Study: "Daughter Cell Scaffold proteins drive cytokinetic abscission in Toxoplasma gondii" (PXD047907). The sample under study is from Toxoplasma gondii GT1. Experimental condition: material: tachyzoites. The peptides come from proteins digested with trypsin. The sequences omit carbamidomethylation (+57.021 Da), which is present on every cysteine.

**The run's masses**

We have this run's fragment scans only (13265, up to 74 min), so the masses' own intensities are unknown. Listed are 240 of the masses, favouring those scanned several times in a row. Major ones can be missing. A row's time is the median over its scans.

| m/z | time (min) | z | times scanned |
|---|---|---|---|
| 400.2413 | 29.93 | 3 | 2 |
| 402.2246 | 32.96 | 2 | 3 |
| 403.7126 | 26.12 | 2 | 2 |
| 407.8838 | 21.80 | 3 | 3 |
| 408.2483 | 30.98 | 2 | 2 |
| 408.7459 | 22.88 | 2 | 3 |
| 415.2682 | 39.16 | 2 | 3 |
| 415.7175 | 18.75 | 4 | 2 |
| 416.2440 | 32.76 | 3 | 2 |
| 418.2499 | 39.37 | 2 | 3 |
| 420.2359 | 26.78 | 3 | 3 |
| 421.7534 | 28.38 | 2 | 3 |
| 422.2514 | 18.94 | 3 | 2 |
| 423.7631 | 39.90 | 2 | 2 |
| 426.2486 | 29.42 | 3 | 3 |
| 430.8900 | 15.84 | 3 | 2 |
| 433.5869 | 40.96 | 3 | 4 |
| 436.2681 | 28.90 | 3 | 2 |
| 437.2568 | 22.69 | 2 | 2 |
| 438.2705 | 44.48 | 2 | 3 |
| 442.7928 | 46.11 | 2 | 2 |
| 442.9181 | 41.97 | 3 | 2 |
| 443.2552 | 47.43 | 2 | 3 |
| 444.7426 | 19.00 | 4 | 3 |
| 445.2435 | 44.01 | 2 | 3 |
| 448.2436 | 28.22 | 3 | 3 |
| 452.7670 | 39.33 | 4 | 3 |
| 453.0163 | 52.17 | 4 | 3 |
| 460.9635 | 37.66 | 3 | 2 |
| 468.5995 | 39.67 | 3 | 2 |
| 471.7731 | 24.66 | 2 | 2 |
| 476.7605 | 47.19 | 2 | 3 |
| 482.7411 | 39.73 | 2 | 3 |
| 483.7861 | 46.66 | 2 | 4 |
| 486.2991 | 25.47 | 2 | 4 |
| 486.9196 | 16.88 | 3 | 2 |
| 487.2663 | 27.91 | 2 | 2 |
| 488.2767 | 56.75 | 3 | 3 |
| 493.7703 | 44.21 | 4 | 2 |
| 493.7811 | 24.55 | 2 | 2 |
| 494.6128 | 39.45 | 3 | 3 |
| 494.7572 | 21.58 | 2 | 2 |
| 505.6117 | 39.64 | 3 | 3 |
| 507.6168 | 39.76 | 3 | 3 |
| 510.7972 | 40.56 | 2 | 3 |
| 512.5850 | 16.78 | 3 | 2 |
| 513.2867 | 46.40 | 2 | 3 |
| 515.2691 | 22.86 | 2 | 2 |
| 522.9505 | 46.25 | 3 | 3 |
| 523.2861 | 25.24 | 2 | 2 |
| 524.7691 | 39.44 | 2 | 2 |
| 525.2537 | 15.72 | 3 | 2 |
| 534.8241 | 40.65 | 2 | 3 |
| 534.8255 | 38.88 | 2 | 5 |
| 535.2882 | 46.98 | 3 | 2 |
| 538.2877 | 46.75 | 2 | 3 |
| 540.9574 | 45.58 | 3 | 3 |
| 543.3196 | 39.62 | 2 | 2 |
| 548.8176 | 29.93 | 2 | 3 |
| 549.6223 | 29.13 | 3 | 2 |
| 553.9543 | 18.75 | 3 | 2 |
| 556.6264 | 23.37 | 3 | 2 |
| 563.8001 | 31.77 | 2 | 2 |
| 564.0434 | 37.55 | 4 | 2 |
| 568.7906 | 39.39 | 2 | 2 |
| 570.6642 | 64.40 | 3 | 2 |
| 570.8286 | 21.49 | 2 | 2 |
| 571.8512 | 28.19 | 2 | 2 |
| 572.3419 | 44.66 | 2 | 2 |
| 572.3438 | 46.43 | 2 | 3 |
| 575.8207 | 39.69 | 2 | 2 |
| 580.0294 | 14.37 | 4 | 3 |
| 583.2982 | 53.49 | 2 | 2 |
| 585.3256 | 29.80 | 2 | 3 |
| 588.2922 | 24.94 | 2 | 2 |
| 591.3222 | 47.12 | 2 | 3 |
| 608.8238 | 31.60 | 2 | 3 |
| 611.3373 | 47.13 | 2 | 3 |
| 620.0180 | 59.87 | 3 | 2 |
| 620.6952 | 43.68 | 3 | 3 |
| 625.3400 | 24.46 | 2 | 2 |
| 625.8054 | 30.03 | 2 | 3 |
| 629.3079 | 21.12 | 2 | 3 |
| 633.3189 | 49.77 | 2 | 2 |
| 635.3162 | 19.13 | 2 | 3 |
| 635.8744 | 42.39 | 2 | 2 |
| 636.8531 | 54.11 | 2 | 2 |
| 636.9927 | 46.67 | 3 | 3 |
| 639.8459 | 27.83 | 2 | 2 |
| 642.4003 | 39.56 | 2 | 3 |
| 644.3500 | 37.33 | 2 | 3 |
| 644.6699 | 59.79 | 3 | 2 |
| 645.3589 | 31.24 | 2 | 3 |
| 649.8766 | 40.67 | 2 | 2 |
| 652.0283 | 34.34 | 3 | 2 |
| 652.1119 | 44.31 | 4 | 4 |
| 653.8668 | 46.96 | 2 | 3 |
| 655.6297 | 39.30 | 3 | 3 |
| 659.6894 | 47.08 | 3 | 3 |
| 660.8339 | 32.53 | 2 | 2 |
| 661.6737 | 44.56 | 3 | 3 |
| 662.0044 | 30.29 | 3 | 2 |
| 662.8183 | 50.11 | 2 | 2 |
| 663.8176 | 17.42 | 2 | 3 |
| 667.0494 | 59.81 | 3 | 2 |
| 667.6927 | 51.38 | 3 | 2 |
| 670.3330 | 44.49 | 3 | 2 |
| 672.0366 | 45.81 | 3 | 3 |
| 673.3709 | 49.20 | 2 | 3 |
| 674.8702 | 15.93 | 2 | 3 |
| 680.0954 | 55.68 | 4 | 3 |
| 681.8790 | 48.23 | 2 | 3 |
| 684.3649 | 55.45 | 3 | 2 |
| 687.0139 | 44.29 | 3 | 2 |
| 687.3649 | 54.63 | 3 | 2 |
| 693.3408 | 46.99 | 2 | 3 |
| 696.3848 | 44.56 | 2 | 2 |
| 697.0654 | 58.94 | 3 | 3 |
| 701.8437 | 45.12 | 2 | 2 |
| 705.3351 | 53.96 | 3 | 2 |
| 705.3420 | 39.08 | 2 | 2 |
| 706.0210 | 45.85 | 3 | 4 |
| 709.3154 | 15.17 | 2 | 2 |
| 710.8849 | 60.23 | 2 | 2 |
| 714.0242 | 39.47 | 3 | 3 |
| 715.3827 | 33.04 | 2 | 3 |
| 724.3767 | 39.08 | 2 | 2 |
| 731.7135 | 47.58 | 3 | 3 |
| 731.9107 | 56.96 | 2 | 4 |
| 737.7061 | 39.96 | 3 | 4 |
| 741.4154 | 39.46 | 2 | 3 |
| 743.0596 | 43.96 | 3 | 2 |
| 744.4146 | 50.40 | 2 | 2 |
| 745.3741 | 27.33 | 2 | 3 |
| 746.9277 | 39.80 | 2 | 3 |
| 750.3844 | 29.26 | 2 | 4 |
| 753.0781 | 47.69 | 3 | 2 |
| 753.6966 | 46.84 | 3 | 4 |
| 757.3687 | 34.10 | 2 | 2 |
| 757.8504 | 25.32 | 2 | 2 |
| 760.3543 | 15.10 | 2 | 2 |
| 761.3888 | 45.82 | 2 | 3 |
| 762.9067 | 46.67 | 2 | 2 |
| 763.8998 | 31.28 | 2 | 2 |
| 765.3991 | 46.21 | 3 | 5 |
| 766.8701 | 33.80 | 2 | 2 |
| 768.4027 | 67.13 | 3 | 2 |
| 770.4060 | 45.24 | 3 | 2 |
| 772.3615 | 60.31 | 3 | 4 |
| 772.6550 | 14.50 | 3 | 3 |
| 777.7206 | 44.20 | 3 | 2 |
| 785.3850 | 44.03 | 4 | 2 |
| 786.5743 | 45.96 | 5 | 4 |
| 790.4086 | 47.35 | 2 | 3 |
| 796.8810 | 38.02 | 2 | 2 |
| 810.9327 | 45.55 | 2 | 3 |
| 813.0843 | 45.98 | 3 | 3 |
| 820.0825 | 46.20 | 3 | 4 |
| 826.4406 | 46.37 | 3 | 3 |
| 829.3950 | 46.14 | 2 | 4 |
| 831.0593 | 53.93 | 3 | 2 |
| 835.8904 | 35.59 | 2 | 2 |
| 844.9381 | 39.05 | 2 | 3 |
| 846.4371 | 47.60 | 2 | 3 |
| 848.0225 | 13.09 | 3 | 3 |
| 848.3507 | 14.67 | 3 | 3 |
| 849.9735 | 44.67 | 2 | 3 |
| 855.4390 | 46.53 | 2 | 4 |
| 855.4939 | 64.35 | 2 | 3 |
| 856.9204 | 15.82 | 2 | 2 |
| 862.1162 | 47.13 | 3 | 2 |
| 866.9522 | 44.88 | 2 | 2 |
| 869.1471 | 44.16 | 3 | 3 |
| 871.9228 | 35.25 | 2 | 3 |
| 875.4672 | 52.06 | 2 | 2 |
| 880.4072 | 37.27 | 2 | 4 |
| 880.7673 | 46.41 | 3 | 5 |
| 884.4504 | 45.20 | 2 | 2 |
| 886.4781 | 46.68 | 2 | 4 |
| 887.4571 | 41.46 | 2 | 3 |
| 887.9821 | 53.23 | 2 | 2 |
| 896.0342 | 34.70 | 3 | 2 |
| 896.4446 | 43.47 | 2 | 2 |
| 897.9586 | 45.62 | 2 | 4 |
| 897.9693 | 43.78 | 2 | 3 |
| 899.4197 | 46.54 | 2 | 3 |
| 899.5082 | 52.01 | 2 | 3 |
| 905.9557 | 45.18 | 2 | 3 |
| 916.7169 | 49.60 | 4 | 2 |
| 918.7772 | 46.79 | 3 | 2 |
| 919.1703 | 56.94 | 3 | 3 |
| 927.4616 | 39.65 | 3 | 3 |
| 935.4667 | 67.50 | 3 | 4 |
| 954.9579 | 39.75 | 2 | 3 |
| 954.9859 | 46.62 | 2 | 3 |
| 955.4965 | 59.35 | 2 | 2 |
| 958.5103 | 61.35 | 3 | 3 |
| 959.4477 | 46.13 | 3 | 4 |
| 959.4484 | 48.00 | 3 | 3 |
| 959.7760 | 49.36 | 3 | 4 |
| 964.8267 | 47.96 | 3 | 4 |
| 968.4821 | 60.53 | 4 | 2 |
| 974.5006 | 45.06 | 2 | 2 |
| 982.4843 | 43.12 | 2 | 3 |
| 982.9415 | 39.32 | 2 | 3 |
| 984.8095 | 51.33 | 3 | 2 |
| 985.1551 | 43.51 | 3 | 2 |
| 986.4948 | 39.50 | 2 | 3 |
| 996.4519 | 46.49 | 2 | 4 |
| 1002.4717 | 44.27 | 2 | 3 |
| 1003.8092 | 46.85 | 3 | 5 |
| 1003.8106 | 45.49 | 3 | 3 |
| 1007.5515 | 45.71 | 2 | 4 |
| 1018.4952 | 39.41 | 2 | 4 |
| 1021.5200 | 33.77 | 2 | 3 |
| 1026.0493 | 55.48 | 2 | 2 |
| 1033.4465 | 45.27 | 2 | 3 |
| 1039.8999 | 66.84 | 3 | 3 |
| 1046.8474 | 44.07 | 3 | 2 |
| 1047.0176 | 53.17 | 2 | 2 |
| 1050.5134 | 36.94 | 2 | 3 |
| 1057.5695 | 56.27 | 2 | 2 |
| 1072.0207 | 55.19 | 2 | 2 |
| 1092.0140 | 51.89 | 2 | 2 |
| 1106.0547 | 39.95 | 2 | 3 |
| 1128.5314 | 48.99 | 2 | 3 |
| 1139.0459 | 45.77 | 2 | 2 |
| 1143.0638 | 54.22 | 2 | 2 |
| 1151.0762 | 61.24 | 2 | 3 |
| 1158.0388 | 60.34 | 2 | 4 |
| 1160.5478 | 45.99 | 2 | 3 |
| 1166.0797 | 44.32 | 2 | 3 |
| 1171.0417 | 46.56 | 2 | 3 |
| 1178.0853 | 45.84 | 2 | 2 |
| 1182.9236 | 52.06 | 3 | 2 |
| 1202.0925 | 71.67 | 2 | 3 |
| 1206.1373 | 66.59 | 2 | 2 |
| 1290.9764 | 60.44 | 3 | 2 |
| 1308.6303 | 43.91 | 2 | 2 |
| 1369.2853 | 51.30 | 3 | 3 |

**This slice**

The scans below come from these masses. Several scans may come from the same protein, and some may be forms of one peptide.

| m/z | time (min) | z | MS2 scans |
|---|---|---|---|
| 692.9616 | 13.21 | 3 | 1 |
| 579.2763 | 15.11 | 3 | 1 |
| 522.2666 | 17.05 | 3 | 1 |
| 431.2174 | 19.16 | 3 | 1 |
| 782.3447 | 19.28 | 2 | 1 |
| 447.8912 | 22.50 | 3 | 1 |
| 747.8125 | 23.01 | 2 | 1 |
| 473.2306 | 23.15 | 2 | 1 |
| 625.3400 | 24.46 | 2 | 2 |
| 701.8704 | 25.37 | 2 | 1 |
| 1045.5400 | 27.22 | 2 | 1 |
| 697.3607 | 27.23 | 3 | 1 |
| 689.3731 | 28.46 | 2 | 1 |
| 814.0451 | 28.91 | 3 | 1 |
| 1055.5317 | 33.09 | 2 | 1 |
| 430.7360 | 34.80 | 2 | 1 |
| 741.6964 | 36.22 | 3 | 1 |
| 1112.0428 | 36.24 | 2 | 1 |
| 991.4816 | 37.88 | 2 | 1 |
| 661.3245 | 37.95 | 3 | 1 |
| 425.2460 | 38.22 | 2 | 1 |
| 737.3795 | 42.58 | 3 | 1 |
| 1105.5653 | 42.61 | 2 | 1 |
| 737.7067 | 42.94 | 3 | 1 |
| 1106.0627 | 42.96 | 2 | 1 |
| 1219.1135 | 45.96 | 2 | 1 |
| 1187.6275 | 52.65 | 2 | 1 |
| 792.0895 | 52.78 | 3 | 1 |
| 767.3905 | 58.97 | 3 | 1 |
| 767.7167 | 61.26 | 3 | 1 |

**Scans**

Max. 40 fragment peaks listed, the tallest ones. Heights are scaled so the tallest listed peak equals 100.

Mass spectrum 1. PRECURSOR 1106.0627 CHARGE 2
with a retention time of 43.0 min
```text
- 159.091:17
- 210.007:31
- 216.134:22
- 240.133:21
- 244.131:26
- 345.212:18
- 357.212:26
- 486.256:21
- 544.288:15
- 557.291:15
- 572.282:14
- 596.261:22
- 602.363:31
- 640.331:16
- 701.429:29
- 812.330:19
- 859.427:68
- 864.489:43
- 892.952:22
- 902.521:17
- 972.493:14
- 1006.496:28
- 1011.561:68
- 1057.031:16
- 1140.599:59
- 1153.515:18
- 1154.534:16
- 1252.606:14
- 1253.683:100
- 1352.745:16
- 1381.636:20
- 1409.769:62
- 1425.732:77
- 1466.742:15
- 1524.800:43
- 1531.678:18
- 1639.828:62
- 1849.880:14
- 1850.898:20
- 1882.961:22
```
Fragment matches:
- 345.212: y3
- 602.363: y5
- 701.429: y6
- 864.489: y7
- 1011.561: y8
- 1140.599: y9
- 1253.683: y10
- 1352.745: y11
- 1409.769: y12
- 1524.800: y13
- 1639.828: y14
- 572.282: b6
- 240.133: b3-H2O
- 1849.880: b17-NH3
- 544.288: a6
- 159.091: immonium W
- 1850.898: b17-NH3 isotope
Leading candidate: VTGAGWDN[Deamidated]GVLEFYVTRPTK
Estimated confidence: secure
Protein: MIC2-associated protein M2AP (TGGT1_214940, A0A125YM06)

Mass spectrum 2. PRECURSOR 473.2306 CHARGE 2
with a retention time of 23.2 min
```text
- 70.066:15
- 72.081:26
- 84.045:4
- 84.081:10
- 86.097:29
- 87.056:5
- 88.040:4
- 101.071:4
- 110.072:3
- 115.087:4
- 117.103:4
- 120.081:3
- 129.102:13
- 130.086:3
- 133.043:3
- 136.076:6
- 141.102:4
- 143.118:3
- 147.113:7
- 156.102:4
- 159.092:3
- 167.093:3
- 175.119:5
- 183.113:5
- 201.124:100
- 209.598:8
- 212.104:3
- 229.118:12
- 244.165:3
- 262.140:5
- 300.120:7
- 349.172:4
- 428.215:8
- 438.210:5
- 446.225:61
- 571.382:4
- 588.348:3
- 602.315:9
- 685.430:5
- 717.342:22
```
Fragment matches:
- 147.113: y1
- 262.140: y2
- 349.172: y3
- 446.225: y4
- 602.315: y6
- 717.342: y7
- 229.118: b2
- 129.102: y1-H2O
- 130.086: y1-NH3
- 428.215: y4-H2O
- 88.040: a1
- 201.124: a2
- 300.120: PSD internal
- 70.066: immonium P
- 72.081: immonium V
- 84.081: immonium K-NH3
- 86.097: immonium L/I
Leading candidate: DIDGVPSDK
Estimated confidence: secure
Protein: MIC2-associated protein M2AP (TGGT1_214940, A0A125YM06)

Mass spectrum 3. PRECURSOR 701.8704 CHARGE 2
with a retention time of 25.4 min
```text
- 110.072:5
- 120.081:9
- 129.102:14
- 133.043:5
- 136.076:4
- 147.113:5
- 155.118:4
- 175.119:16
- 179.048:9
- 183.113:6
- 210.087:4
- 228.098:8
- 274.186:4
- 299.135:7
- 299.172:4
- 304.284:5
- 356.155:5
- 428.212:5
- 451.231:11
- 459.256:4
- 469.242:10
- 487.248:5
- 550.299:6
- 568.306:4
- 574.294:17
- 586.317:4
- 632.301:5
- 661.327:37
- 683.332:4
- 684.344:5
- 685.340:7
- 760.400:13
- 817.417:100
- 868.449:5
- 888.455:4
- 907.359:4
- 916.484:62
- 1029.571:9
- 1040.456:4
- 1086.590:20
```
Fragment matches:
- 175.119: y1
- 574.294: y5
- 661.327: y6
- 760.400: y7
- 817.417: y8
- 916.484: y9
- 1029.571: y10
- 1086.590: y11
- 487.248: b6
- 586.317: b7
- 228.098: b3-H2O
- 299.135: b4-H2O
- 356.155: b5-H2O
- 469.242: b6-H2O
- 568.306: b7-H2O
- 459.256: a6
Leading candidate: GSTAGLVGVSPSSQR
Estimated confidence: secure
Protein: MIF4G domain-containing protein (TGGT1_254940, S7W271)

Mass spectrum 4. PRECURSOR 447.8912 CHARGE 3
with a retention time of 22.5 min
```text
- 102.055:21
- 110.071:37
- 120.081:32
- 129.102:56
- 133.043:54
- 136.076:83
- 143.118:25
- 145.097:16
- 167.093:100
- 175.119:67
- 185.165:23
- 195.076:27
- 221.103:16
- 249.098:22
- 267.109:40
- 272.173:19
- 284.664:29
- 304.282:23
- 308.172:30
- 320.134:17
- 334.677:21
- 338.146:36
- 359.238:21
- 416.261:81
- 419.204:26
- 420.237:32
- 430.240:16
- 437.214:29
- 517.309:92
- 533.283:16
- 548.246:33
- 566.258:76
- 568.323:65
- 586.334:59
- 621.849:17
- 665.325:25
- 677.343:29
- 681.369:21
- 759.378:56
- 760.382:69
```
Fragment matches:
- 175.119: y1
- 359.238: y3
- 416.261: y4
- 517.309: y5
- 677.343: y6
- 267.109: b2
- 338.146: b3
- 437.214: b4
- 566.258: b5
- 665.325: b6
- 759.378: y7-NH3
- 249.098: b2-H2O
- 320.134: b3-H2O
- 419.204: b4-H2O
- 548.246: b5-H2O
- 102.055: a1
- 308.172: HAV internal
- 110.071: immonium H
- 133.043: immonium C(cam)
Leading candidate: EHAVEVCTGALR
Estimated confidence: secure
Protein: Adenosine kinase (AK, Q9TVW2)

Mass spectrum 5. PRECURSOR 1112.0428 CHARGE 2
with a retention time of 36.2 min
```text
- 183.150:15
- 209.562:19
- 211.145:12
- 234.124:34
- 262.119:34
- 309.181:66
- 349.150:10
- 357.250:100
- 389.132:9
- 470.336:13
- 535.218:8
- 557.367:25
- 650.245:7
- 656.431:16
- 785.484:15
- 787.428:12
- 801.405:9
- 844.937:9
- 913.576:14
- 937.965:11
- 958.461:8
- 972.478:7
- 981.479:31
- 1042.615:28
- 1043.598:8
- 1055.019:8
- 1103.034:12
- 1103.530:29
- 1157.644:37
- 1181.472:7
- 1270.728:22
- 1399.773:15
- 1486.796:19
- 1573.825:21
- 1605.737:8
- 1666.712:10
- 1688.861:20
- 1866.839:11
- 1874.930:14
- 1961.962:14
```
Fragment matches:
- 357.250: y3
- 470.336: y4
- 557.367: y5
- 656.431: y6
- 785.484: y7
- 913.576: y8
- 1042.615: y9
- 1157.644: y10
- 1270.728: y11
- 1399.773: y12
- 1486.796: y13
- 1573.825: y14
- 787.428: y14^2
- 1688.861: y15
- 844.937: y15^2
- 1874.930: y17
- 937.965: y17^2
- 1961.962: y18
- 981.479: y18^2
- 1055.019: y19^2
- 262.119: b2
- 349.150: b3
- 535.218: b5
- 650.245: b6
- 1181.472: b11
- 1666.712: b15
- 1866.839: b17
- 972.478: y18-H2O^2
- 234.124: a2
- 1103.034: precursor-H2O^2
- 1103.530: precursor-NH3^2
- 183.150: LP-CO internal
- 211.145: LP internal
- 389.132: SGED internal
Leading candidate: NFSGEDSSEIDEKEVSLPIK
Estimated confidence: secure
Protein: MIC2-associated protein M2AP (TGGT1_214940, A0A125YM06)

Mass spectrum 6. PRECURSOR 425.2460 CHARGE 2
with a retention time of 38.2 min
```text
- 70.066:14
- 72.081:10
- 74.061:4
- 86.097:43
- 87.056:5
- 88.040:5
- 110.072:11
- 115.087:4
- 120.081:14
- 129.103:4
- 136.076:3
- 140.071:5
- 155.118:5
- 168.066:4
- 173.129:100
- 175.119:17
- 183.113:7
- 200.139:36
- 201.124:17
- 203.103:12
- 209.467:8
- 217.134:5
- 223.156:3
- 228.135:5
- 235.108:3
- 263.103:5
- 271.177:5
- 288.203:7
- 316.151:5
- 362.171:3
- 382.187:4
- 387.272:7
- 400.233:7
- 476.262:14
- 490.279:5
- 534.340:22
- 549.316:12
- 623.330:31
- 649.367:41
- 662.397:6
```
Fragment matches:
- 175.119: y1
- 288.203: y2
- 387.272: y3
- 534.340: y4
- 649.367: y5
- 201.124: b2
- 316.151: b3
- 271.177: y2-NH3
- 183.113: b2-H2O
- 173.129: a2
- 235.108: DF-CO internal
- 263.103: DF internal
- 362.171: DFV internal
- 72.081: immonium V
- 86.097: immonium L/I
- 88.040: immonium D
- 120.081: immonium F
Leading candidate: SLDFVLR
Estimated confidence: secure
Protein: 5'-deoxynucleotidase (TGGT1_309290, S7W7P9)

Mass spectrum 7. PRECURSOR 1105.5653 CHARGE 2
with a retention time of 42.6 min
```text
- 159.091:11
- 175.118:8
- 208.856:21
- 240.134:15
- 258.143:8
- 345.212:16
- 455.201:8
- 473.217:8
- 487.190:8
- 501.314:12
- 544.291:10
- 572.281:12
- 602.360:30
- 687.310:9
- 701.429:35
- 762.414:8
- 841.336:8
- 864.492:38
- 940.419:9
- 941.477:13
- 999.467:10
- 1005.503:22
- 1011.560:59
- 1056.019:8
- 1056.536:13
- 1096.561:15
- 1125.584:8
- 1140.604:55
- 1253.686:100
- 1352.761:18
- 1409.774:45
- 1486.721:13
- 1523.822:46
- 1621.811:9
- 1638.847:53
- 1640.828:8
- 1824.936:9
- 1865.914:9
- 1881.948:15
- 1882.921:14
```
Relative to scan 1, this peptide measures about 0.99 Da lighter. Recurring here: scan 1's y5, y6, y7, y8, y9, y10, y11 and y12. Moved by the same mass: scan 1's y13 to 1523.822, y14 to 1638.847.
Fragment matches:
- 345.212: y3
- 501.314: y4
- 602.360: y5
- 701.429: y6
- 864.492: y7
- 1011.560: y8
- 1140.604: y9
- 1253.686: y10
- 1352.761: y11
- 1409.774: y12
- 1523.822: y13
- 762.414: y13^2
- 1638.847: y14
- 1824.936: y15
- 1881.948: y16
- 941.477: y16^2
- 1005.503: y18^2
- 258.143: b3
- 572.281: b6
- 687.310: b7
- 1865.914: b17
- 1621.811: y14-NH3
- 240.134: b3-H2O
- 940.419: b10-NH3
- 1096.561: precursor-H2O^2
- 159.091: immonium W
Leading candidate: VTGAGWDNGVLEFYVTRPTK
Estimated confidence: secure
Protein: MIC2-associated protein M2AP (TGGT1_214940, A0A125YM06)

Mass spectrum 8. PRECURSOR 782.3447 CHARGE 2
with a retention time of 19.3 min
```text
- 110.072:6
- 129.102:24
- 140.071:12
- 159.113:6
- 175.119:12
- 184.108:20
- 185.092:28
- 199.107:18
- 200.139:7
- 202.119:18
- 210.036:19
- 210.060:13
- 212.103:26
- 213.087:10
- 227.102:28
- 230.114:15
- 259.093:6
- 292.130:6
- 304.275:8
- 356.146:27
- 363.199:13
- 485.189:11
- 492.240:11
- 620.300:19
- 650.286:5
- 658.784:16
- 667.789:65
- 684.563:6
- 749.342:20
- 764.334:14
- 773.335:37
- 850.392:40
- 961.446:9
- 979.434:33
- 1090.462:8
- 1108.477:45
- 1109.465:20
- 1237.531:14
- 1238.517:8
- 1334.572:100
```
Fragment matches:
- 175.119: y1
- 363.199: y3
- 492.240: y4
- 620.300: y5
- 749.342: y6
- 850.392: y7
- 979.434: y8
- 1108.477: y9
- 1237.531: y10
- 1334.572: y11
- 667.789: y11^2
- 230.114: b2
- 1090.462: y9-H2O
- 658.784: y11-H2O^2
- 212.103: b2-H2O
- 213.087: b2-NH3
- 202.119: a2
- 773.335: precursor-H2O^2
- 199.107: TP internal
- 227.102: PE internal
- 259.093: EE internal
- 356.146: PEE internal
- 485.189: PEEE internal
Leading candidate: QTPEEETEQETSR
Estimated confidence: secure
Protein: MIF4G domain-containing protein (TGGT1_254940, S7W271)

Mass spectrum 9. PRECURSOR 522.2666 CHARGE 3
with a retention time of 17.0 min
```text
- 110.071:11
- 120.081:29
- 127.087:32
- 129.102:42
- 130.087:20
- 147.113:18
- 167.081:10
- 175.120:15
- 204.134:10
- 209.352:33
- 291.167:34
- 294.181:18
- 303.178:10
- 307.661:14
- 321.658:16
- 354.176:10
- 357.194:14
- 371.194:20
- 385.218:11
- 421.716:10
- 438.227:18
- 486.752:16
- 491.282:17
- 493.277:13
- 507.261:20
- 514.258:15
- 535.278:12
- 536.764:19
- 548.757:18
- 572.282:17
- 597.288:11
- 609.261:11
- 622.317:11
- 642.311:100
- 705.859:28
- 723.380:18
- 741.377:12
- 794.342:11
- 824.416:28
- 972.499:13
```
Fragment matches:
- 175.120: y1
- 438.227: y9^2
- 972.499: y10
- 486.752: y10^2
- 535.278: y11^2
- 110.071: immonium H
Leading candidate: GGNAVPPPPPGGHPASR
Estimated confidence: probable
Protein: MIF4G domain-containing protein (TGGT1_254940, S7W271)

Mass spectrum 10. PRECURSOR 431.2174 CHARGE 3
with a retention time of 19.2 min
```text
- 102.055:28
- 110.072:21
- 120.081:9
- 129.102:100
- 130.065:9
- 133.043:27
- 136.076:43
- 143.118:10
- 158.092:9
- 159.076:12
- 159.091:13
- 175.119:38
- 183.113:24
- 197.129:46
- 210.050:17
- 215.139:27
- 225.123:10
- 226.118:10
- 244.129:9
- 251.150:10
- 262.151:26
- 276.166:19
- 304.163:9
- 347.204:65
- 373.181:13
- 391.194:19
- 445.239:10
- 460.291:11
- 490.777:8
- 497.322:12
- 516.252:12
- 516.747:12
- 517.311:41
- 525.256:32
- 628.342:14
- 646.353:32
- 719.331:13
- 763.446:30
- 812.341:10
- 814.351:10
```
Fragment matches:
- 175.119: y1
- 276.166: y2
- 347.204: y3
- 460.291: y4
- 517.311: y5
- 646.353: y6
- 445.239: y8^2
- 525.256: y9^2
- 158.092: y1-NH3
- 628.342: y6-H2O
- 516.252: y9-H2O^2
- 516.747: y9-NH3^2
- 225.123: b2-H2O
- 102.055: a1
- 215.139: a2
- 244.129: DK internal
- 133.043: immonium C(cam)
Leading candidate: ELCDKEGLATR
Estimated confidence: secure
Protein: Adenosine kinase (AK, Q9TVW2)

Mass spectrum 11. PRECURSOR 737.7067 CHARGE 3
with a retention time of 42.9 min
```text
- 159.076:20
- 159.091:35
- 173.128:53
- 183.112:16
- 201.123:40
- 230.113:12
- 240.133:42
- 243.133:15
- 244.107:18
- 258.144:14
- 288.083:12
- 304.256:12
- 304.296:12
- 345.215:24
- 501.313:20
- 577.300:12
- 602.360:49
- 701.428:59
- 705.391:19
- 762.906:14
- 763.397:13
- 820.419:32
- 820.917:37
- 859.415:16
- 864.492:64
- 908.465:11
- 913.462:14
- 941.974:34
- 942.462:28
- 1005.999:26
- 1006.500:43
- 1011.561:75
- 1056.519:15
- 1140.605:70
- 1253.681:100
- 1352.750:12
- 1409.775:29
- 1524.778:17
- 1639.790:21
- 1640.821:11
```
The same neutral mass as scan 1, in a different charge state and at about the same time. Shared peaks include that scan's y5, y6, y7, y8, y9, y10, y11 and y12.
Fragment matches:
- 345.215: y3
- 501.313: y4
- 602.360: y5
- 701.428: y6
- 864.492: y7
- 1011.561: y8
- 1140.605: y9
- 1253.681: y10
- 1352.750: y11
- 1409.775: y12
- 705.391: y12^2
- 762.906: y13^2
- 820.419: y14^2
- 913.462: y15^2
- 941.974: y16^2
- 1005.999: y18^2
- 1056.519: y19^2
- 201.123: b2
- 258.144: b3
- 183.112: b2-H2O
- 240.133: b3-H2O
- 173.128: a2
- 159.076: TG internal
- 230.113: TGA internal
- 243.133: LE internal
- 244.107: GW internal
- 288.083: DN[Deamidated]G internal
- 159.091: immonium W
- 820.917: y14^2 isotope
- 1006.500: y18^2 isotope
Leading candidate: VTGAGWDN[Deamidated]GVLEFYVTRPTK
Estimated confidence: secure
Protein: MIC2-associated protein M2AP (TGGT1_214940, A0A125YM06)

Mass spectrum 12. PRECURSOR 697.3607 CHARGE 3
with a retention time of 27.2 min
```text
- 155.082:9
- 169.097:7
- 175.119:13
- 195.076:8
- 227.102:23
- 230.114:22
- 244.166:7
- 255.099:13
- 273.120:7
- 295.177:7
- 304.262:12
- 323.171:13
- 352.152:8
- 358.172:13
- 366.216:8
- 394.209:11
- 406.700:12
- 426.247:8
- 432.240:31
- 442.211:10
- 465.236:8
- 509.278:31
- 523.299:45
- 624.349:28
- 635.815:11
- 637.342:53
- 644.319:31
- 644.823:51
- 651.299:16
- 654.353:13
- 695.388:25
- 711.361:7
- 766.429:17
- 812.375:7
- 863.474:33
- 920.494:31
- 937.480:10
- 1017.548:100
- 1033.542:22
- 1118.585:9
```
Fragment matches:
- 175.119: y1
- 426.247: y4
- 523.299: y5
- 624.349: y6
- 695.388: y7
- 766.429: y8
- 863.474: y9
- 432.240: y9^2
- 920.494: y10
- 1017.548: y11
- 509.278: y11^2
- 1118.585: y12
- 230.114: b2
- 358.172: b3
- 155.082: PG internal
- 169.097: PA internal
- 273.120: SAN internal
- 323.171: PGPA internal
- 394.209: PGPAA internal
Leading candidate: TQQLSANSAATPGPAATPPGPR
Estimated confidence: secure
Protein: MIF4G domain-containing protein (TGGT1_254940, S7W271)

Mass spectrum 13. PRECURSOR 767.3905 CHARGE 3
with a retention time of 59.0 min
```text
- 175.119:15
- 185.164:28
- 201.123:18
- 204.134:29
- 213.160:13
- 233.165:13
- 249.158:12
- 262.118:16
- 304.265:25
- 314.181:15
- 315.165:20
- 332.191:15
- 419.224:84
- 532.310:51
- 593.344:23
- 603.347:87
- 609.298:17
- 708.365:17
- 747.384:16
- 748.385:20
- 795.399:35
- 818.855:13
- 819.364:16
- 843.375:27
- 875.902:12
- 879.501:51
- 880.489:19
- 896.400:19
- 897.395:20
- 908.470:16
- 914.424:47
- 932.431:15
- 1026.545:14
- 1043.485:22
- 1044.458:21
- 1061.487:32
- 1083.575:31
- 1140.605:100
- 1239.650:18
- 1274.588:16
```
Fragment matches:
- 204.134: y2
- 332.191: y3
- 419.224: y4
- 532.310: y5
- 603.347: y6
- 879.501: y8
- 1026.545: y9
- 1083.575: y10
- 1140.605: y11
- 1239.650: y12
- 213.160: b2
- 843.375: b9
- 914.424: b10
- 1061.487: b11
- 1274.588: b14
- 314.181: y3-H2O
- 315.165: y3-NH3
- 748.385: y7-H2O
- 896.400: b10-H2O
- 897.395: b10-NH3
- 1043.485: b11-H2O
- 1044.458: b11-NH3
- 185.164: a2
- 201.123: LS internal
- 262.118: GGF internal
Leading candidate: IVDTNGAGDAFVGGFLYALSQGK
Estimated confidence: secure
Protein: Adenosine kinase (AK, Q9TVW2)

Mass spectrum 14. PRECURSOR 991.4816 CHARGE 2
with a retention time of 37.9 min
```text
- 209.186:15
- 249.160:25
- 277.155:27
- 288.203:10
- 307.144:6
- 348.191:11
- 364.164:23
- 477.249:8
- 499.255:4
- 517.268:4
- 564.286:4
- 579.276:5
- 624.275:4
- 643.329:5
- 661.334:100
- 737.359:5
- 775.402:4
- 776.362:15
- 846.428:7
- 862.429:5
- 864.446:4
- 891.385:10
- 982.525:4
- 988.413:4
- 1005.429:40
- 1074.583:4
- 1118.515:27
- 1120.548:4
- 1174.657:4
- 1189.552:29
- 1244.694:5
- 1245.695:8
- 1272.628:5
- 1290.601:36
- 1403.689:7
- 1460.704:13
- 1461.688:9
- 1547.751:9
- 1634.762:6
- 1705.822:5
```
Fragment matches:
- 307.144: y2
- 364.164: y3
- 477.249: y4
- 564.286: y5
- 661.334: y6
- 776.362: y7
- 891.385: y8
- 1005.429: y9
- 1118.515: y10
- 1189.552: y11
- 1290.601: y12
- 1403.689: y13
- 1460.704: y14
- 1547.751: y15
- 1634.762: y16
- 1705.822: y17
- 277.155: b2
- 348.191: b3
- 579.276: b6
- 864.446: b9
- 643.329: y6-H2O
- 988.413: y9-NH3
- 775.402: b8-H2O
- 846.428: b9-H2O
- 249.160: a2
Leading candidate: LYASSGLTAINDDPSLGCK
Estimated confidence: secure
Protein: MIC2-associated protein M2AP (TGGT1_214940, A0A125YM06)

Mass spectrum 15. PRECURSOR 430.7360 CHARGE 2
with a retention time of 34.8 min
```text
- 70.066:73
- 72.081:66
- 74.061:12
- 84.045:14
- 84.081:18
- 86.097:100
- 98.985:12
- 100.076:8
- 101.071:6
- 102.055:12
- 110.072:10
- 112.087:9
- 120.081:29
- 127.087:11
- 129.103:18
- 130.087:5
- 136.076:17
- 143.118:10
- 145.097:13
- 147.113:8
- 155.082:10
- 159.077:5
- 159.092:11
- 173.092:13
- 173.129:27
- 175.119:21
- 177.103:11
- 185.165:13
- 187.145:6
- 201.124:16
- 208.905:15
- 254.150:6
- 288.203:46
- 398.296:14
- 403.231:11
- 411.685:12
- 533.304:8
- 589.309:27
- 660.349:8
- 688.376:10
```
Fragment matches:
- 175.119: y1
- 288.203: y2
- 403.231: y3
- 589.309: y4
- 688.376: y5
- 173.092: b2
- 155.082: b2-H2O
- 254.150: b3-H2O
- 145.097: a2
- 173.129: TV-CO internal
- 201.124: TV internal
- 72.081: immonium V
- 74.061: immonium T
- 86.097: immonium L/I
- 112.087: immonium R-NH3
- 159.092: immonium W
Leading candidate: ATVWDLR
Estimated confidence: probable

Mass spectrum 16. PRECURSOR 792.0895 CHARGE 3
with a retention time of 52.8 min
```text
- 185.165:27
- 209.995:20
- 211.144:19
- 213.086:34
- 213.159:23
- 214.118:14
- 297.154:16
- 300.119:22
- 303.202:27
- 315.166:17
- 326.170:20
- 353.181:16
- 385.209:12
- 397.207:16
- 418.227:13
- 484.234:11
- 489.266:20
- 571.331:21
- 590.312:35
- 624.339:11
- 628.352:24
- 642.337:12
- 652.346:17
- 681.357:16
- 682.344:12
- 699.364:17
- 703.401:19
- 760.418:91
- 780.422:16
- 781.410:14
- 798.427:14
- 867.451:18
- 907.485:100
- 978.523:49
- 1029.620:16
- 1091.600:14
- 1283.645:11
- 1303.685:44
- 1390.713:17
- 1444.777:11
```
Fragment matches:
- 303.202: y3
- 418.227: y4
- 489.266: y5
- 590.312: y6
- 703.401: y7
- 760.418: y8
- 907.485: y9
- 978.523: y10
- 1091.600: y11
- 1303.685: y13
- 652.346: y13^2
- 1390.713: y14
- 214.118: b2
- 315.166: b3
- 699.364: b7
- 798.427: b8
- 1283.645: b13
- 297.154: b3-H2O
- 397.207: b4-NH3
- 624.339: b6-H2O
- 681.357: b7-H2O
- 682.344: b7-NH3
- 780.422: b8-H2O
- 781.410: b8-NH3
- 867.451: b9-H2O
- 213.086: PD internal
- 300.119: SPD internal
- 326.170: PDL internal
- 385.209: VDLG internal
Leading candidate: VNTVDLGVSVSPDLAFGLTADGVK
Estimated confidence: secure
Protein: MIC2-associated protein M2AP (TGGT1_214940, A0A125YM06)

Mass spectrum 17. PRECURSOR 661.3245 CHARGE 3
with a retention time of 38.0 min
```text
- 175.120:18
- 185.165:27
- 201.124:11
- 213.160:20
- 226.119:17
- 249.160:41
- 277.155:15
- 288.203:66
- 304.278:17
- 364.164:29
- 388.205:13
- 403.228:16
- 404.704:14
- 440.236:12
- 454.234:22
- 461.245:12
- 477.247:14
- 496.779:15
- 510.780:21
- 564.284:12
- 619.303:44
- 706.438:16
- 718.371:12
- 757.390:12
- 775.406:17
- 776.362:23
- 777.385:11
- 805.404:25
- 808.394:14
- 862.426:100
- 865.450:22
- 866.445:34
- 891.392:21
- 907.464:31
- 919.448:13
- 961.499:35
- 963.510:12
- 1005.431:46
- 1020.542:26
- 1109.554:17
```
Same neutral mass as scan 14, in a different charge state and at about the same time. Shared peaks include that scan's b2, y3, y4, y5, y7, y8 and y9.
Fragment matches:
- 364.164: y3
- 477.247: y4
- 564.284: y5
- 776.362: y7
- 891.392: y8
- 1005.431: y9
- 277.155: b2
- 775.406: b8-H2O
- 249.160: a2
Leading candidate: LYASSGLTAINDDPSLGCK
Estimated confidence: probable
Protein: MIC2-associated protein M2AP (TGGT1_214940, A0A125YM06)

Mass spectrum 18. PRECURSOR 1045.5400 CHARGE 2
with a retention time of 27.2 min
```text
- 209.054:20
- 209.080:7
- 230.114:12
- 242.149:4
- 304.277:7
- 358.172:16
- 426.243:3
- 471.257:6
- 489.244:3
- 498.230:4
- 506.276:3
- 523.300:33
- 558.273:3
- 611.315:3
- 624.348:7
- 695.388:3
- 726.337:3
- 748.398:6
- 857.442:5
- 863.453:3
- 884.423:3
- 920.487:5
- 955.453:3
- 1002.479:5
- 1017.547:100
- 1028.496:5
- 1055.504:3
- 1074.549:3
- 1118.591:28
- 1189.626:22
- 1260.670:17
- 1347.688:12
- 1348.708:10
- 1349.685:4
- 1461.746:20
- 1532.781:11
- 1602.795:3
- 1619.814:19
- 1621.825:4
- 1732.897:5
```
Same neutral mass as scan 12, in a different charge state and at about the same time. The peaks in common include scan 12's b3, y4, y5, y6, y7, y10, y11 and y12.
Fragment matches:
- 426.243: y4
- 523.300: y5
- 624.348: y6
- 695.388: y7
- 920.487: y10
- 1017.547: y11
- 1118.591: y12
- 1189.626: y13
- 1260.670: y14
- 1461.746: y16
- 1532.781: y17
- 1619.814: y18
- 1732.897: y19
- 230.114: b2
- 358.172: b3
- 471.257: b4
- 506.276: y5-NH3
- 1602.795: y18-NH3
- 611.315: b6-H2O
- 726.337: b7-NH3
- 955.453: b10-NH3
- 1055.504: b11-H2O
- 242.149: QL internal
Leading candidate: TQQLSANSAATPGPAATPPGPR
Estimated confidence: secure
Protein: MIF4G domain-containing protein (TGGT1_254940, S7W271)

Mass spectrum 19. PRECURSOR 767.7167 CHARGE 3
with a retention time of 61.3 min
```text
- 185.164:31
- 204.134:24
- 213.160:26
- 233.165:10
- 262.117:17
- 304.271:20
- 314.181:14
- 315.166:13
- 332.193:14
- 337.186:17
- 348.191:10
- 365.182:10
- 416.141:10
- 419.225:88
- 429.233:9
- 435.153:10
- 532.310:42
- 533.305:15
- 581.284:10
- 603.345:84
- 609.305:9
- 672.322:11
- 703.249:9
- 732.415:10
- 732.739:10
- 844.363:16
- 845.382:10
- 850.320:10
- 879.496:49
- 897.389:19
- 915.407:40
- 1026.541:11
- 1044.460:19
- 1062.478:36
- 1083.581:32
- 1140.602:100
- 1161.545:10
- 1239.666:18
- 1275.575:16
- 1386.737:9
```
Compared with scan 13, this peptide measures about 0.98 Da heavier. Recurring here: scan 13's y3, y4, y5, y6, y8, y10, y11 and y12. Moved by the same mass: scan 13's b9 to 844.363, b10 to 915.407, b11 to 1062.478, b14 to 1275.575.
Fragment matches:
- 204.134: y2
- 332.193: y3
- 419.225: y4
- 532.310: y5
- 603.345: y6
- 879.496: y8
- 1083.581: y10
- 1140.602: y11
- 1239.666: y12
- 1386.737: y13
- 213.160: b2
- 429.233: b4
- 672.322: b7
- 844.363: b9
- 915.407: b10
- 1062.478: b11
- 1161.545: b12
- 1275.575: b14
- 314.181: y3-H2O
- 315.166: y3-NH3
- 897.389: b10-H2O
- 1044.460: b11-H2O
- 185.164: a2
- 262.117: GGF internal
- 348.191: LYA internal
Leading candidate: IVDTN[Deamidated]GAGDAFVGGFLYALSQGK
Estimated confidence: probable
Protein: Adenosine kinase (AK, Q9TVW2)

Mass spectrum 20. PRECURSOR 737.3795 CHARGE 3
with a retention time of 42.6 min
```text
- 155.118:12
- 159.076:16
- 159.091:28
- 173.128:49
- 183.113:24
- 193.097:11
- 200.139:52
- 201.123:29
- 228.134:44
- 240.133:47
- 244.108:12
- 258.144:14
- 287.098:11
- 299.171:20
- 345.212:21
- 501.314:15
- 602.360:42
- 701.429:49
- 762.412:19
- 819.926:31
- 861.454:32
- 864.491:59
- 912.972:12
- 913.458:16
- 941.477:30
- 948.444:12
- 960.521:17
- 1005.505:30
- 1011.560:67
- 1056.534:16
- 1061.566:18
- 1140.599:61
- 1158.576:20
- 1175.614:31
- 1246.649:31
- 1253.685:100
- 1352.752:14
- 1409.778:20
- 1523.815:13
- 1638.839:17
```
Same neutral mass as scan 7, at another charge and at about the same time. Shared peaks include scan 7's y10, y11, y12, y13, y13^2, y14, y16^2 and y18^2.
Fragment matches:
- 345.212: y3
- 501.314: y4
- 602.360: y5
- 701.429: y6
- 864.491: y7
- 1011.560: y8
- 1140.599: y9
- 1253.685: y10
- 1352.752: y11
- 1409.778: y12
- 1523.815: y13
- 762.412: y13^2
- 1638.839: y14
- 819.926: y14^2
- 912.972: y15^2
- 941.477: y16^2
- 1005.505: y18^2
- 201.123: b2
- 258.144: b3
- 183.113: b2-H2O
- 240.133: b3-H2O
- 173.128: a2
- 159.076: TG internal
- 244.108: GW internal
- 287.098: DNG internal
- 159.091: immonium W
Leading candidate: VTGAGWDNGVLEFYVTRPTK
Estimated confidence: secure
Protein: MIC2-associated protein M2AP (TGGT1_214940, A0A125YM06)

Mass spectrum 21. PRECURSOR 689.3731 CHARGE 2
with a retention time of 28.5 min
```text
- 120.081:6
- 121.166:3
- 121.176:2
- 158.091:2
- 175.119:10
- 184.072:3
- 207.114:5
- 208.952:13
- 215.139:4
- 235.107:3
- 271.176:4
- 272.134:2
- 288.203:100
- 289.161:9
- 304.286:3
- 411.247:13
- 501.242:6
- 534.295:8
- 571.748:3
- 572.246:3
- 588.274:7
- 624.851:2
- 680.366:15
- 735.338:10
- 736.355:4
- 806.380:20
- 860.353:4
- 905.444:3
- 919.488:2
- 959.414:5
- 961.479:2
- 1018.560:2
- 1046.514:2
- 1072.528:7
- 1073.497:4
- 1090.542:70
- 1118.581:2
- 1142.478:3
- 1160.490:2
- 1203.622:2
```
Fragment matches: no assignments
Leading candidate: no reliable match
A peptide near this m/z would explain some peaks: SFQGHTSDVNSVAFSPDNR, 3+, precursor 688.98. Ions: y1 175.119, b2 235.107, y2 289.161, y4 501.242, y5 588.274, y6 735.338, y7 806.380, b8 860.353, y8 905.444, b11 1160.490

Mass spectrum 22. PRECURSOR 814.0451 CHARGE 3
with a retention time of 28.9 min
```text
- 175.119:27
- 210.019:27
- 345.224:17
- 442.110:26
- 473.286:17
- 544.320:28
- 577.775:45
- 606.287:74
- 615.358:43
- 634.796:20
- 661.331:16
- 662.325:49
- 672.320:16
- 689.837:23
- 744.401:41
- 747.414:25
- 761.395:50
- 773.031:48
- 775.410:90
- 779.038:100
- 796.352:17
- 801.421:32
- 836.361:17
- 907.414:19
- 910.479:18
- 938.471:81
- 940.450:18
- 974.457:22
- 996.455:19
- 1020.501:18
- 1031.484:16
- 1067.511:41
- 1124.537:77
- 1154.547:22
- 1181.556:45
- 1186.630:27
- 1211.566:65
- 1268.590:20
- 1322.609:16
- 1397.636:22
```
Fragment matches: no assignments
Leading candidate: no peptide assigned

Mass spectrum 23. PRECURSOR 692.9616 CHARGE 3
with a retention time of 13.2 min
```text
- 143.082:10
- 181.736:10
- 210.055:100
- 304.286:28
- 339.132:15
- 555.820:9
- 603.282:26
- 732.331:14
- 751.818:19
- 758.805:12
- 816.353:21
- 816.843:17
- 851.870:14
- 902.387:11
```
Fragment matches:
- 603.282: y6
- 732.331: y7
- 751.818: y14^2
- 816.353: y15^2
- 851.870: y16^2
- 902.387: y17^2
Leading candidate: EGSTAEERSPGEDEGGNAER
Estimated confidence: probable
Protein: Regulator of chromosome condensation (RCC1) repeat-containing protein (TGGT1_313860, S7UU35)

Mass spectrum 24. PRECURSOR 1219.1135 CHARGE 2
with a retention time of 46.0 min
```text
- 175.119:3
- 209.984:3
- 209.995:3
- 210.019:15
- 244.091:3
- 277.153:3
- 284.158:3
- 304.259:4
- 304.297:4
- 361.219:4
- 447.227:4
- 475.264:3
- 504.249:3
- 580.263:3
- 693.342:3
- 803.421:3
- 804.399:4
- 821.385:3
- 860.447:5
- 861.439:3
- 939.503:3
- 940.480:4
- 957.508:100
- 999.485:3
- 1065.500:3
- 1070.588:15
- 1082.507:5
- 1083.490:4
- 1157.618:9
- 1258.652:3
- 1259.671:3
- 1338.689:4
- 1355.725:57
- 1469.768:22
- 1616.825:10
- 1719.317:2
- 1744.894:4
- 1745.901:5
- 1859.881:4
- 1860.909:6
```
Fragment matches:
- 175.119: y1
- 361.219: y3
- 475.264: y4
- 803.421: y8
- 860.447: y9
- 957.508: y10
- 1070.588: y11
- 1157.618: y12
- 1258.652: y13
- 1355.725: y14
- 1469.768: y15
- 1616.825: y16
- 1744.894: y17
- 1859.881: y18
- 277.153: b2
- 693.342: b6
- 821.385: b7
- 1082.507: b9
- 939.503: y10-H2O
- 940.480: y10-NH3
- 1338.689: y14-NH3
- 447.227: b4-H2O
- 1065.500: b9-NH3
- 244.091: DQ internal
- 1745.901: y17 isotope
Leading candidate: IYSTLDQFNPTSLPGGSALNSVR
Estimated confidence: probable
Protein: Adenosine kinase (AK, Q9TVW2)

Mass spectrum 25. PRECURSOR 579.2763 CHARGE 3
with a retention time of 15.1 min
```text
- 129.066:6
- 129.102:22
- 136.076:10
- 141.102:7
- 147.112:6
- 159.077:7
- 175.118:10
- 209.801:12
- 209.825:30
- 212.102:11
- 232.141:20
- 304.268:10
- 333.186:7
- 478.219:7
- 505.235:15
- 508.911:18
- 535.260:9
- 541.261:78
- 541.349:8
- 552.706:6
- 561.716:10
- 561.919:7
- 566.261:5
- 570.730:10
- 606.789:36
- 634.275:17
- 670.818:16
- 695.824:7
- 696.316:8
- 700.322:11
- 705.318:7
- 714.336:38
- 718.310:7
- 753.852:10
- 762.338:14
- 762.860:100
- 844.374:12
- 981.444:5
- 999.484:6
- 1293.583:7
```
Fragment matches:
- 175.118: y1
- 232.141: y2
- 606.789: y12^2
- 670.818: y14^2
- 714.336: y15^2
- 762.860: y16^2
- 508.911: y16^3
- 541.261: y17^3
- 212.102: b3
- 753.852: y16-H2O^2
Leading candidate: GGPPSGAPGSQGPGERDGR
Estimated confidence: probable
Protein: MIF4G domain-containing protein (TGGT1_254940, S7W271)

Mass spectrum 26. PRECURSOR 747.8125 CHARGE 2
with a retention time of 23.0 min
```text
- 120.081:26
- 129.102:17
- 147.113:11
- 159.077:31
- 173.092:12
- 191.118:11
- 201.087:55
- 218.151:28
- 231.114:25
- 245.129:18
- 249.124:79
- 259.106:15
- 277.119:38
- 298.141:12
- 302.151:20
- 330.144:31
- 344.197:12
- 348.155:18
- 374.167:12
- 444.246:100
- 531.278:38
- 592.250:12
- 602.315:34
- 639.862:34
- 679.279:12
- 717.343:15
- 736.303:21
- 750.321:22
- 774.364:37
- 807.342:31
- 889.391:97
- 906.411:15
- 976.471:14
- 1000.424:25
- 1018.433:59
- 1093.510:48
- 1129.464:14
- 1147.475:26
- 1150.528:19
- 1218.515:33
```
Fragment matches: no assignments
Leading candidate: unknown

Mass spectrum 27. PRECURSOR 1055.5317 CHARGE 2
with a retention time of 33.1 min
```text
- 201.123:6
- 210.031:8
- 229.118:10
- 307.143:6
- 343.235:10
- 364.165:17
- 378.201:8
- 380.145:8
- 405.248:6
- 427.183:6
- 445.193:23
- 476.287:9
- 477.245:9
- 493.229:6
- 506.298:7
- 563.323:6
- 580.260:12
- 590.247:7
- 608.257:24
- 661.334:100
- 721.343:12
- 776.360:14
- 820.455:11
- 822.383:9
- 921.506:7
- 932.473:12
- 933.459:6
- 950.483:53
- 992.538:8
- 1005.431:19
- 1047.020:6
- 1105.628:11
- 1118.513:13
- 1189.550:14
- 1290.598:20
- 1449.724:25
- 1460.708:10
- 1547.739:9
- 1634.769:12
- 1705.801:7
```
Compared with scan 17, the neutral mass is about 128.10 Da heavier. The peaks in common include that scan's y3, y4, y7 and y9. Moved by the same mass: scan 17's b2 to 405.248 (b3 here).
Fragment matches:
- 307.143: y2
- 364.165: y3
- 477.245: y4
- 661.334: y6
- 776.360: y7
- 1005.431: y9
- 1118.513: y10
- 1189.550: y11
- 1290.598: y12
- 1460.708: y14
- 1547.739: y15
- 1634.769: y16
- 1705.801: y17
- 405.248: b3
- 476.287: b4
- 563.323: b5
- 820.455: b8
- 921.506: b9
- 992.538: b10
- 1105.628: b11
- 1449.724: b14
- 1047.020: precursor-NH3^2
- 201.123: SL internal
Leading candidate: KLYASSGLTAINDDPSLGCK
Estimated confidence: secure
Protein: MIC2-associated protein M2AP (TGGT1_214940, A0A125YM06)

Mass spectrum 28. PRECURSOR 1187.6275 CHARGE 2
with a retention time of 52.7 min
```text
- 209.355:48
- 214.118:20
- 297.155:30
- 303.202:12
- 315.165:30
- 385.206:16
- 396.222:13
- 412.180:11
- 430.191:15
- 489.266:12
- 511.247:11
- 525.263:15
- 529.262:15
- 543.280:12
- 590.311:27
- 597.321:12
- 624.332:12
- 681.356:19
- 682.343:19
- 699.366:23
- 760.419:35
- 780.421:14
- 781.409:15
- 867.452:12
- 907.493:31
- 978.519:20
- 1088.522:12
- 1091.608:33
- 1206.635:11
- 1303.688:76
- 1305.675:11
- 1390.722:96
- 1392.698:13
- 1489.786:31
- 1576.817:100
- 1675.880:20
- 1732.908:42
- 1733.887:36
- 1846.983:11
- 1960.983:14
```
The same neutral mass as scan 16, in a different charge state and at about the same time. Recurring here: that scan's y5, y6, y8, y9, y10, y11, y13 and y14.
Fragment matches:
- 303.202: y3
- 489.266: y5
- 590.311: y6
- 760.419: y8
- 907.493: y9
- 978.519: y10
- 1091.608: y11
- 1206.635: y12
- 1303.688: y13
- 1390.722: y14
- 1489.786: y15
- 1576.817: y16
- 1675.880: y17
- 1732.908: y18
- 214.118: b2
- 315.165: b3
- 529.262: b5
- 699.366: b7
- 297.155: b3-H2O
- 396.222: b4-H2O
- 511.247: b5-H2O
- 624.332: b6-H2O
- 681.356: b7-H2O
- 682.343: b7-NH3
- 780.421: b8-H2O
- 781.409: b8-NH3
- 867.452: b9-H2O
- 385.206: VDLG internal
- 430.191: NTVD internal
Leading candidate: VNTVDLGVSVSPDLAFGLTADGVK
Estimated confidence: secure
Protein: MIC2-associated protein M2AP (TGGT1_214940, A0A125YM06)

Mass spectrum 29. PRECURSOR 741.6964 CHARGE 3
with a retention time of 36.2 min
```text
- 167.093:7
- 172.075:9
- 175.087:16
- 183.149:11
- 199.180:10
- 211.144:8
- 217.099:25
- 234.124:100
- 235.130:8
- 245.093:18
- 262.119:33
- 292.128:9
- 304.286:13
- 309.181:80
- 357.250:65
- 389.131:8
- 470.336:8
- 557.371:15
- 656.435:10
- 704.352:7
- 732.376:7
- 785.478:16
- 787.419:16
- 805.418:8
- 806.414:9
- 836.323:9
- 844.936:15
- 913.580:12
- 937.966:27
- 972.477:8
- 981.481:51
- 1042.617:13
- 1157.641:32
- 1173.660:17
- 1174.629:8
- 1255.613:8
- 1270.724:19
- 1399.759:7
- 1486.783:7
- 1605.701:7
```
The same neutral mass as scan 5, in a different charge state and at about the same time. Recurring here: scan 5's y9, y10, y11, y12, y14^2, y15^2, y17^2 and y18^2.
Fragment matches:
- 357.250: y3
- 470.336: y4
- 557.371: y5
- 656.435: y6
- 785.478: y7
- 913.580: y8
- 1042.617: y9
- 1157.641: y10
- 1270.724: y11
- 1399.759: y12
- 787.419: y14^2
- 844.936: y15^2
- 937.966: y17^2
- 981.481: y18^2
- 262.119: b2
- 972.477: y18-H2O^2
- 245.093: b2-NH3
- 234.124: a2
- 183.149: LP-CO internal
- 211.144: LP internal
- 292.128: FSG internal
- 389.131: SGED internal
Leading candidate: NFSGEDSSEIDEKEVSLPIK
Estimated confidence: secure
Protein: MIC2-associated protein M2AP (TGGT1_214940, A0A125YM06)

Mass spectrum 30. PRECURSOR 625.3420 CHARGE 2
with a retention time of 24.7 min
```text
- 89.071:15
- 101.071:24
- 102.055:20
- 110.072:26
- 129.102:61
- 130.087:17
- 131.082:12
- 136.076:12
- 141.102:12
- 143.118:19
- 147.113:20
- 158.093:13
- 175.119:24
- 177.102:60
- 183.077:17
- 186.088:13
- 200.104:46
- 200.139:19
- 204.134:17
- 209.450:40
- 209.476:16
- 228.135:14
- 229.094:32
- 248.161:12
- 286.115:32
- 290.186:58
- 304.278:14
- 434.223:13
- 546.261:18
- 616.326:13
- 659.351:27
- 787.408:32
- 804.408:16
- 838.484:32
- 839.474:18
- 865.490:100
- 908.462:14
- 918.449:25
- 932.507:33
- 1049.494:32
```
Fragment matches: no assignments
Leading candidate: not identified
A peptide near this m/z would explain some peaks: AQMMQLNQER, 2+, precursor 624.80. Ions: y1 175.119, b2 200.104, y4 546.261, y5 659.351, y6 787.408, y7 918.449, y8 1049.494

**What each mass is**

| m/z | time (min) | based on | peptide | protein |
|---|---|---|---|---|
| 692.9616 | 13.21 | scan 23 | EGSTAEERSPGEDEGGNAER | Regulator of chromosome condensation (RCC1) repeat-containing protein (S7UU35) |
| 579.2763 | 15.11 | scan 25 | GGPPSGAPGSQGPGERDGR | MIF4G domain-containing protein (S7W271) |
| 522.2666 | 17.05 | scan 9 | GGNAVPPPPPGGHPASR | MIF4G domain-containing protein (S7W271) |
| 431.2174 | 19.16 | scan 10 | ELCDKEGLATR | AK |
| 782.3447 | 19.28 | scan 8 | QTPEEETEQETSR | MIF4G domain-containing protein (S7W271) |
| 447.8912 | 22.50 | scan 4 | EHAVEVCTGALR | AK |
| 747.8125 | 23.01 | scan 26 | not assigned | - |
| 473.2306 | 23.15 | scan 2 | DIDGVPSDK | MIC2-associated protein M2AP (A0A125YM06) |
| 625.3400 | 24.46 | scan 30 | not assigned | - |
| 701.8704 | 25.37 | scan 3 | GSTAGLVGVSPSSQR | MIF4G domain-containing protein (S7W271) |
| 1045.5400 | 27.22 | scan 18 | TQQLSANSAATPGPAATPPGPR | MIF4G domain-containing protein (S7W271) |
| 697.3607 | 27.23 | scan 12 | TQQLSANSAATPGPAATPPGPR | MIF4G domain-containing protein (S7W271) |
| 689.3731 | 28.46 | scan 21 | not assigned | - |
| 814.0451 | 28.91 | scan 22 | not assigned | - |
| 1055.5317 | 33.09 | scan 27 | KLYASSGLTAINDDPSLGCK | MIC2-associated protein M2AP (A0A125YM06) |
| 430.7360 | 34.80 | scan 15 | ATVWDLR | - |
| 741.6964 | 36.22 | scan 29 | NFSGEDSSEIDEKEVSLPIK | MIC2-associated protein M2AP (A0A125YM06) |
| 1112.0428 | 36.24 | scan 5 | NFSGEDSSEIDEKEVSLPIK | MIC2-associated protein M2AP (A0A125YM06) |
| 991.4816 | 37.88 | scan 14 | LYASSGLTAINDDPSLGCK | MIC2-associated protein M2AP (A0A125YM06) |
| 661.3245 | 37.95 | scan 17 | LYASSGLTAINDDPSLGCK | MIC2-associated protein M2AP (A0A125YM06) |
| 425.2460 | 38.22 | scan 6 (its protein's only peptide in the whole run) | SLDFVLR | 5'-deoxynucleotidase (S7W7P9) (rests on one peptide) |
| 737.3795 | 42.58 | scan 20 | VTGAGWDNGVLEFYVTRPTK | MIC2-associated protein M2AP (A0A125YM06) |
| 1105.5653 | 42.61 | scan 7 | VTGAGWDNGVLEFYVTRPTK | MIC2-associated protein M2AP (A0A125YM06) |
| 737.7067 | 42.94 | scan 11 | VTGAGWDN[Deamidated]GVLEFYVTRPTK | MIC2-associated protein M2AP (A0A125YM06) |
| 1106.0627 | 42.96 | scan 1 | VTGAGWDN[Deamidated]GVLEFYVTRPTK | MIC2-associated protein M2AP (A0A125YM06) |
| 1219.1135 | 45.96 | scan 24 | IYSTLDQFNPTSLPGGSALNSVR | AK |
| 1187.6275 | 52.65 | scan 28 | VNTVDLGVSVSPDLAFGLTADGVK | MIC2-associated protein M2AP (A0A125YM06) |
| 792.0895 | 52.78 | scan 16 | VNTVDLGVSVSPDLAFGLTADGVK | MIC2-associated protein M2AP (A0A125YM06) |
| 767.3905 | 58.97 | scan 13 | IVDTNGAGDAFVGGFLYALSQGK | AK |
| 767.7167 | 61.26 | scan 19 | IVDTN[Deamidated]GAGDAFVGGFLYALSQGK | AK |

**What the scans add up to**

- Scans 1, 2, 5, 7, 11, 14, 16, 17, 20, 27, 28 and 29: 6 peptides of MIC2-associated protein M2AP (TGGT1_214940, A0A125YM06). These scans cover residues 73-92, 111-119, 127-146, 182-205 and 208-227 of its 330 residues.
- Scans 3, 8, 9, 12, 18 and 25: 5 peptides of MIF4G domain-containing protein (TGGT1_254940, S7W271). These scans cover residues 1009-1025, 1291-1312, 1526-1544, 2626-2638 and 2772-2786 of its 3756 residues.
- Scans 4, 10, 13, 19 and 24: 4 peptides of Adenosine kinase (AK, Q9TVW2). These scans cover residues 54-76, 105-115, 250-261 and 310-332 of its 363 residues.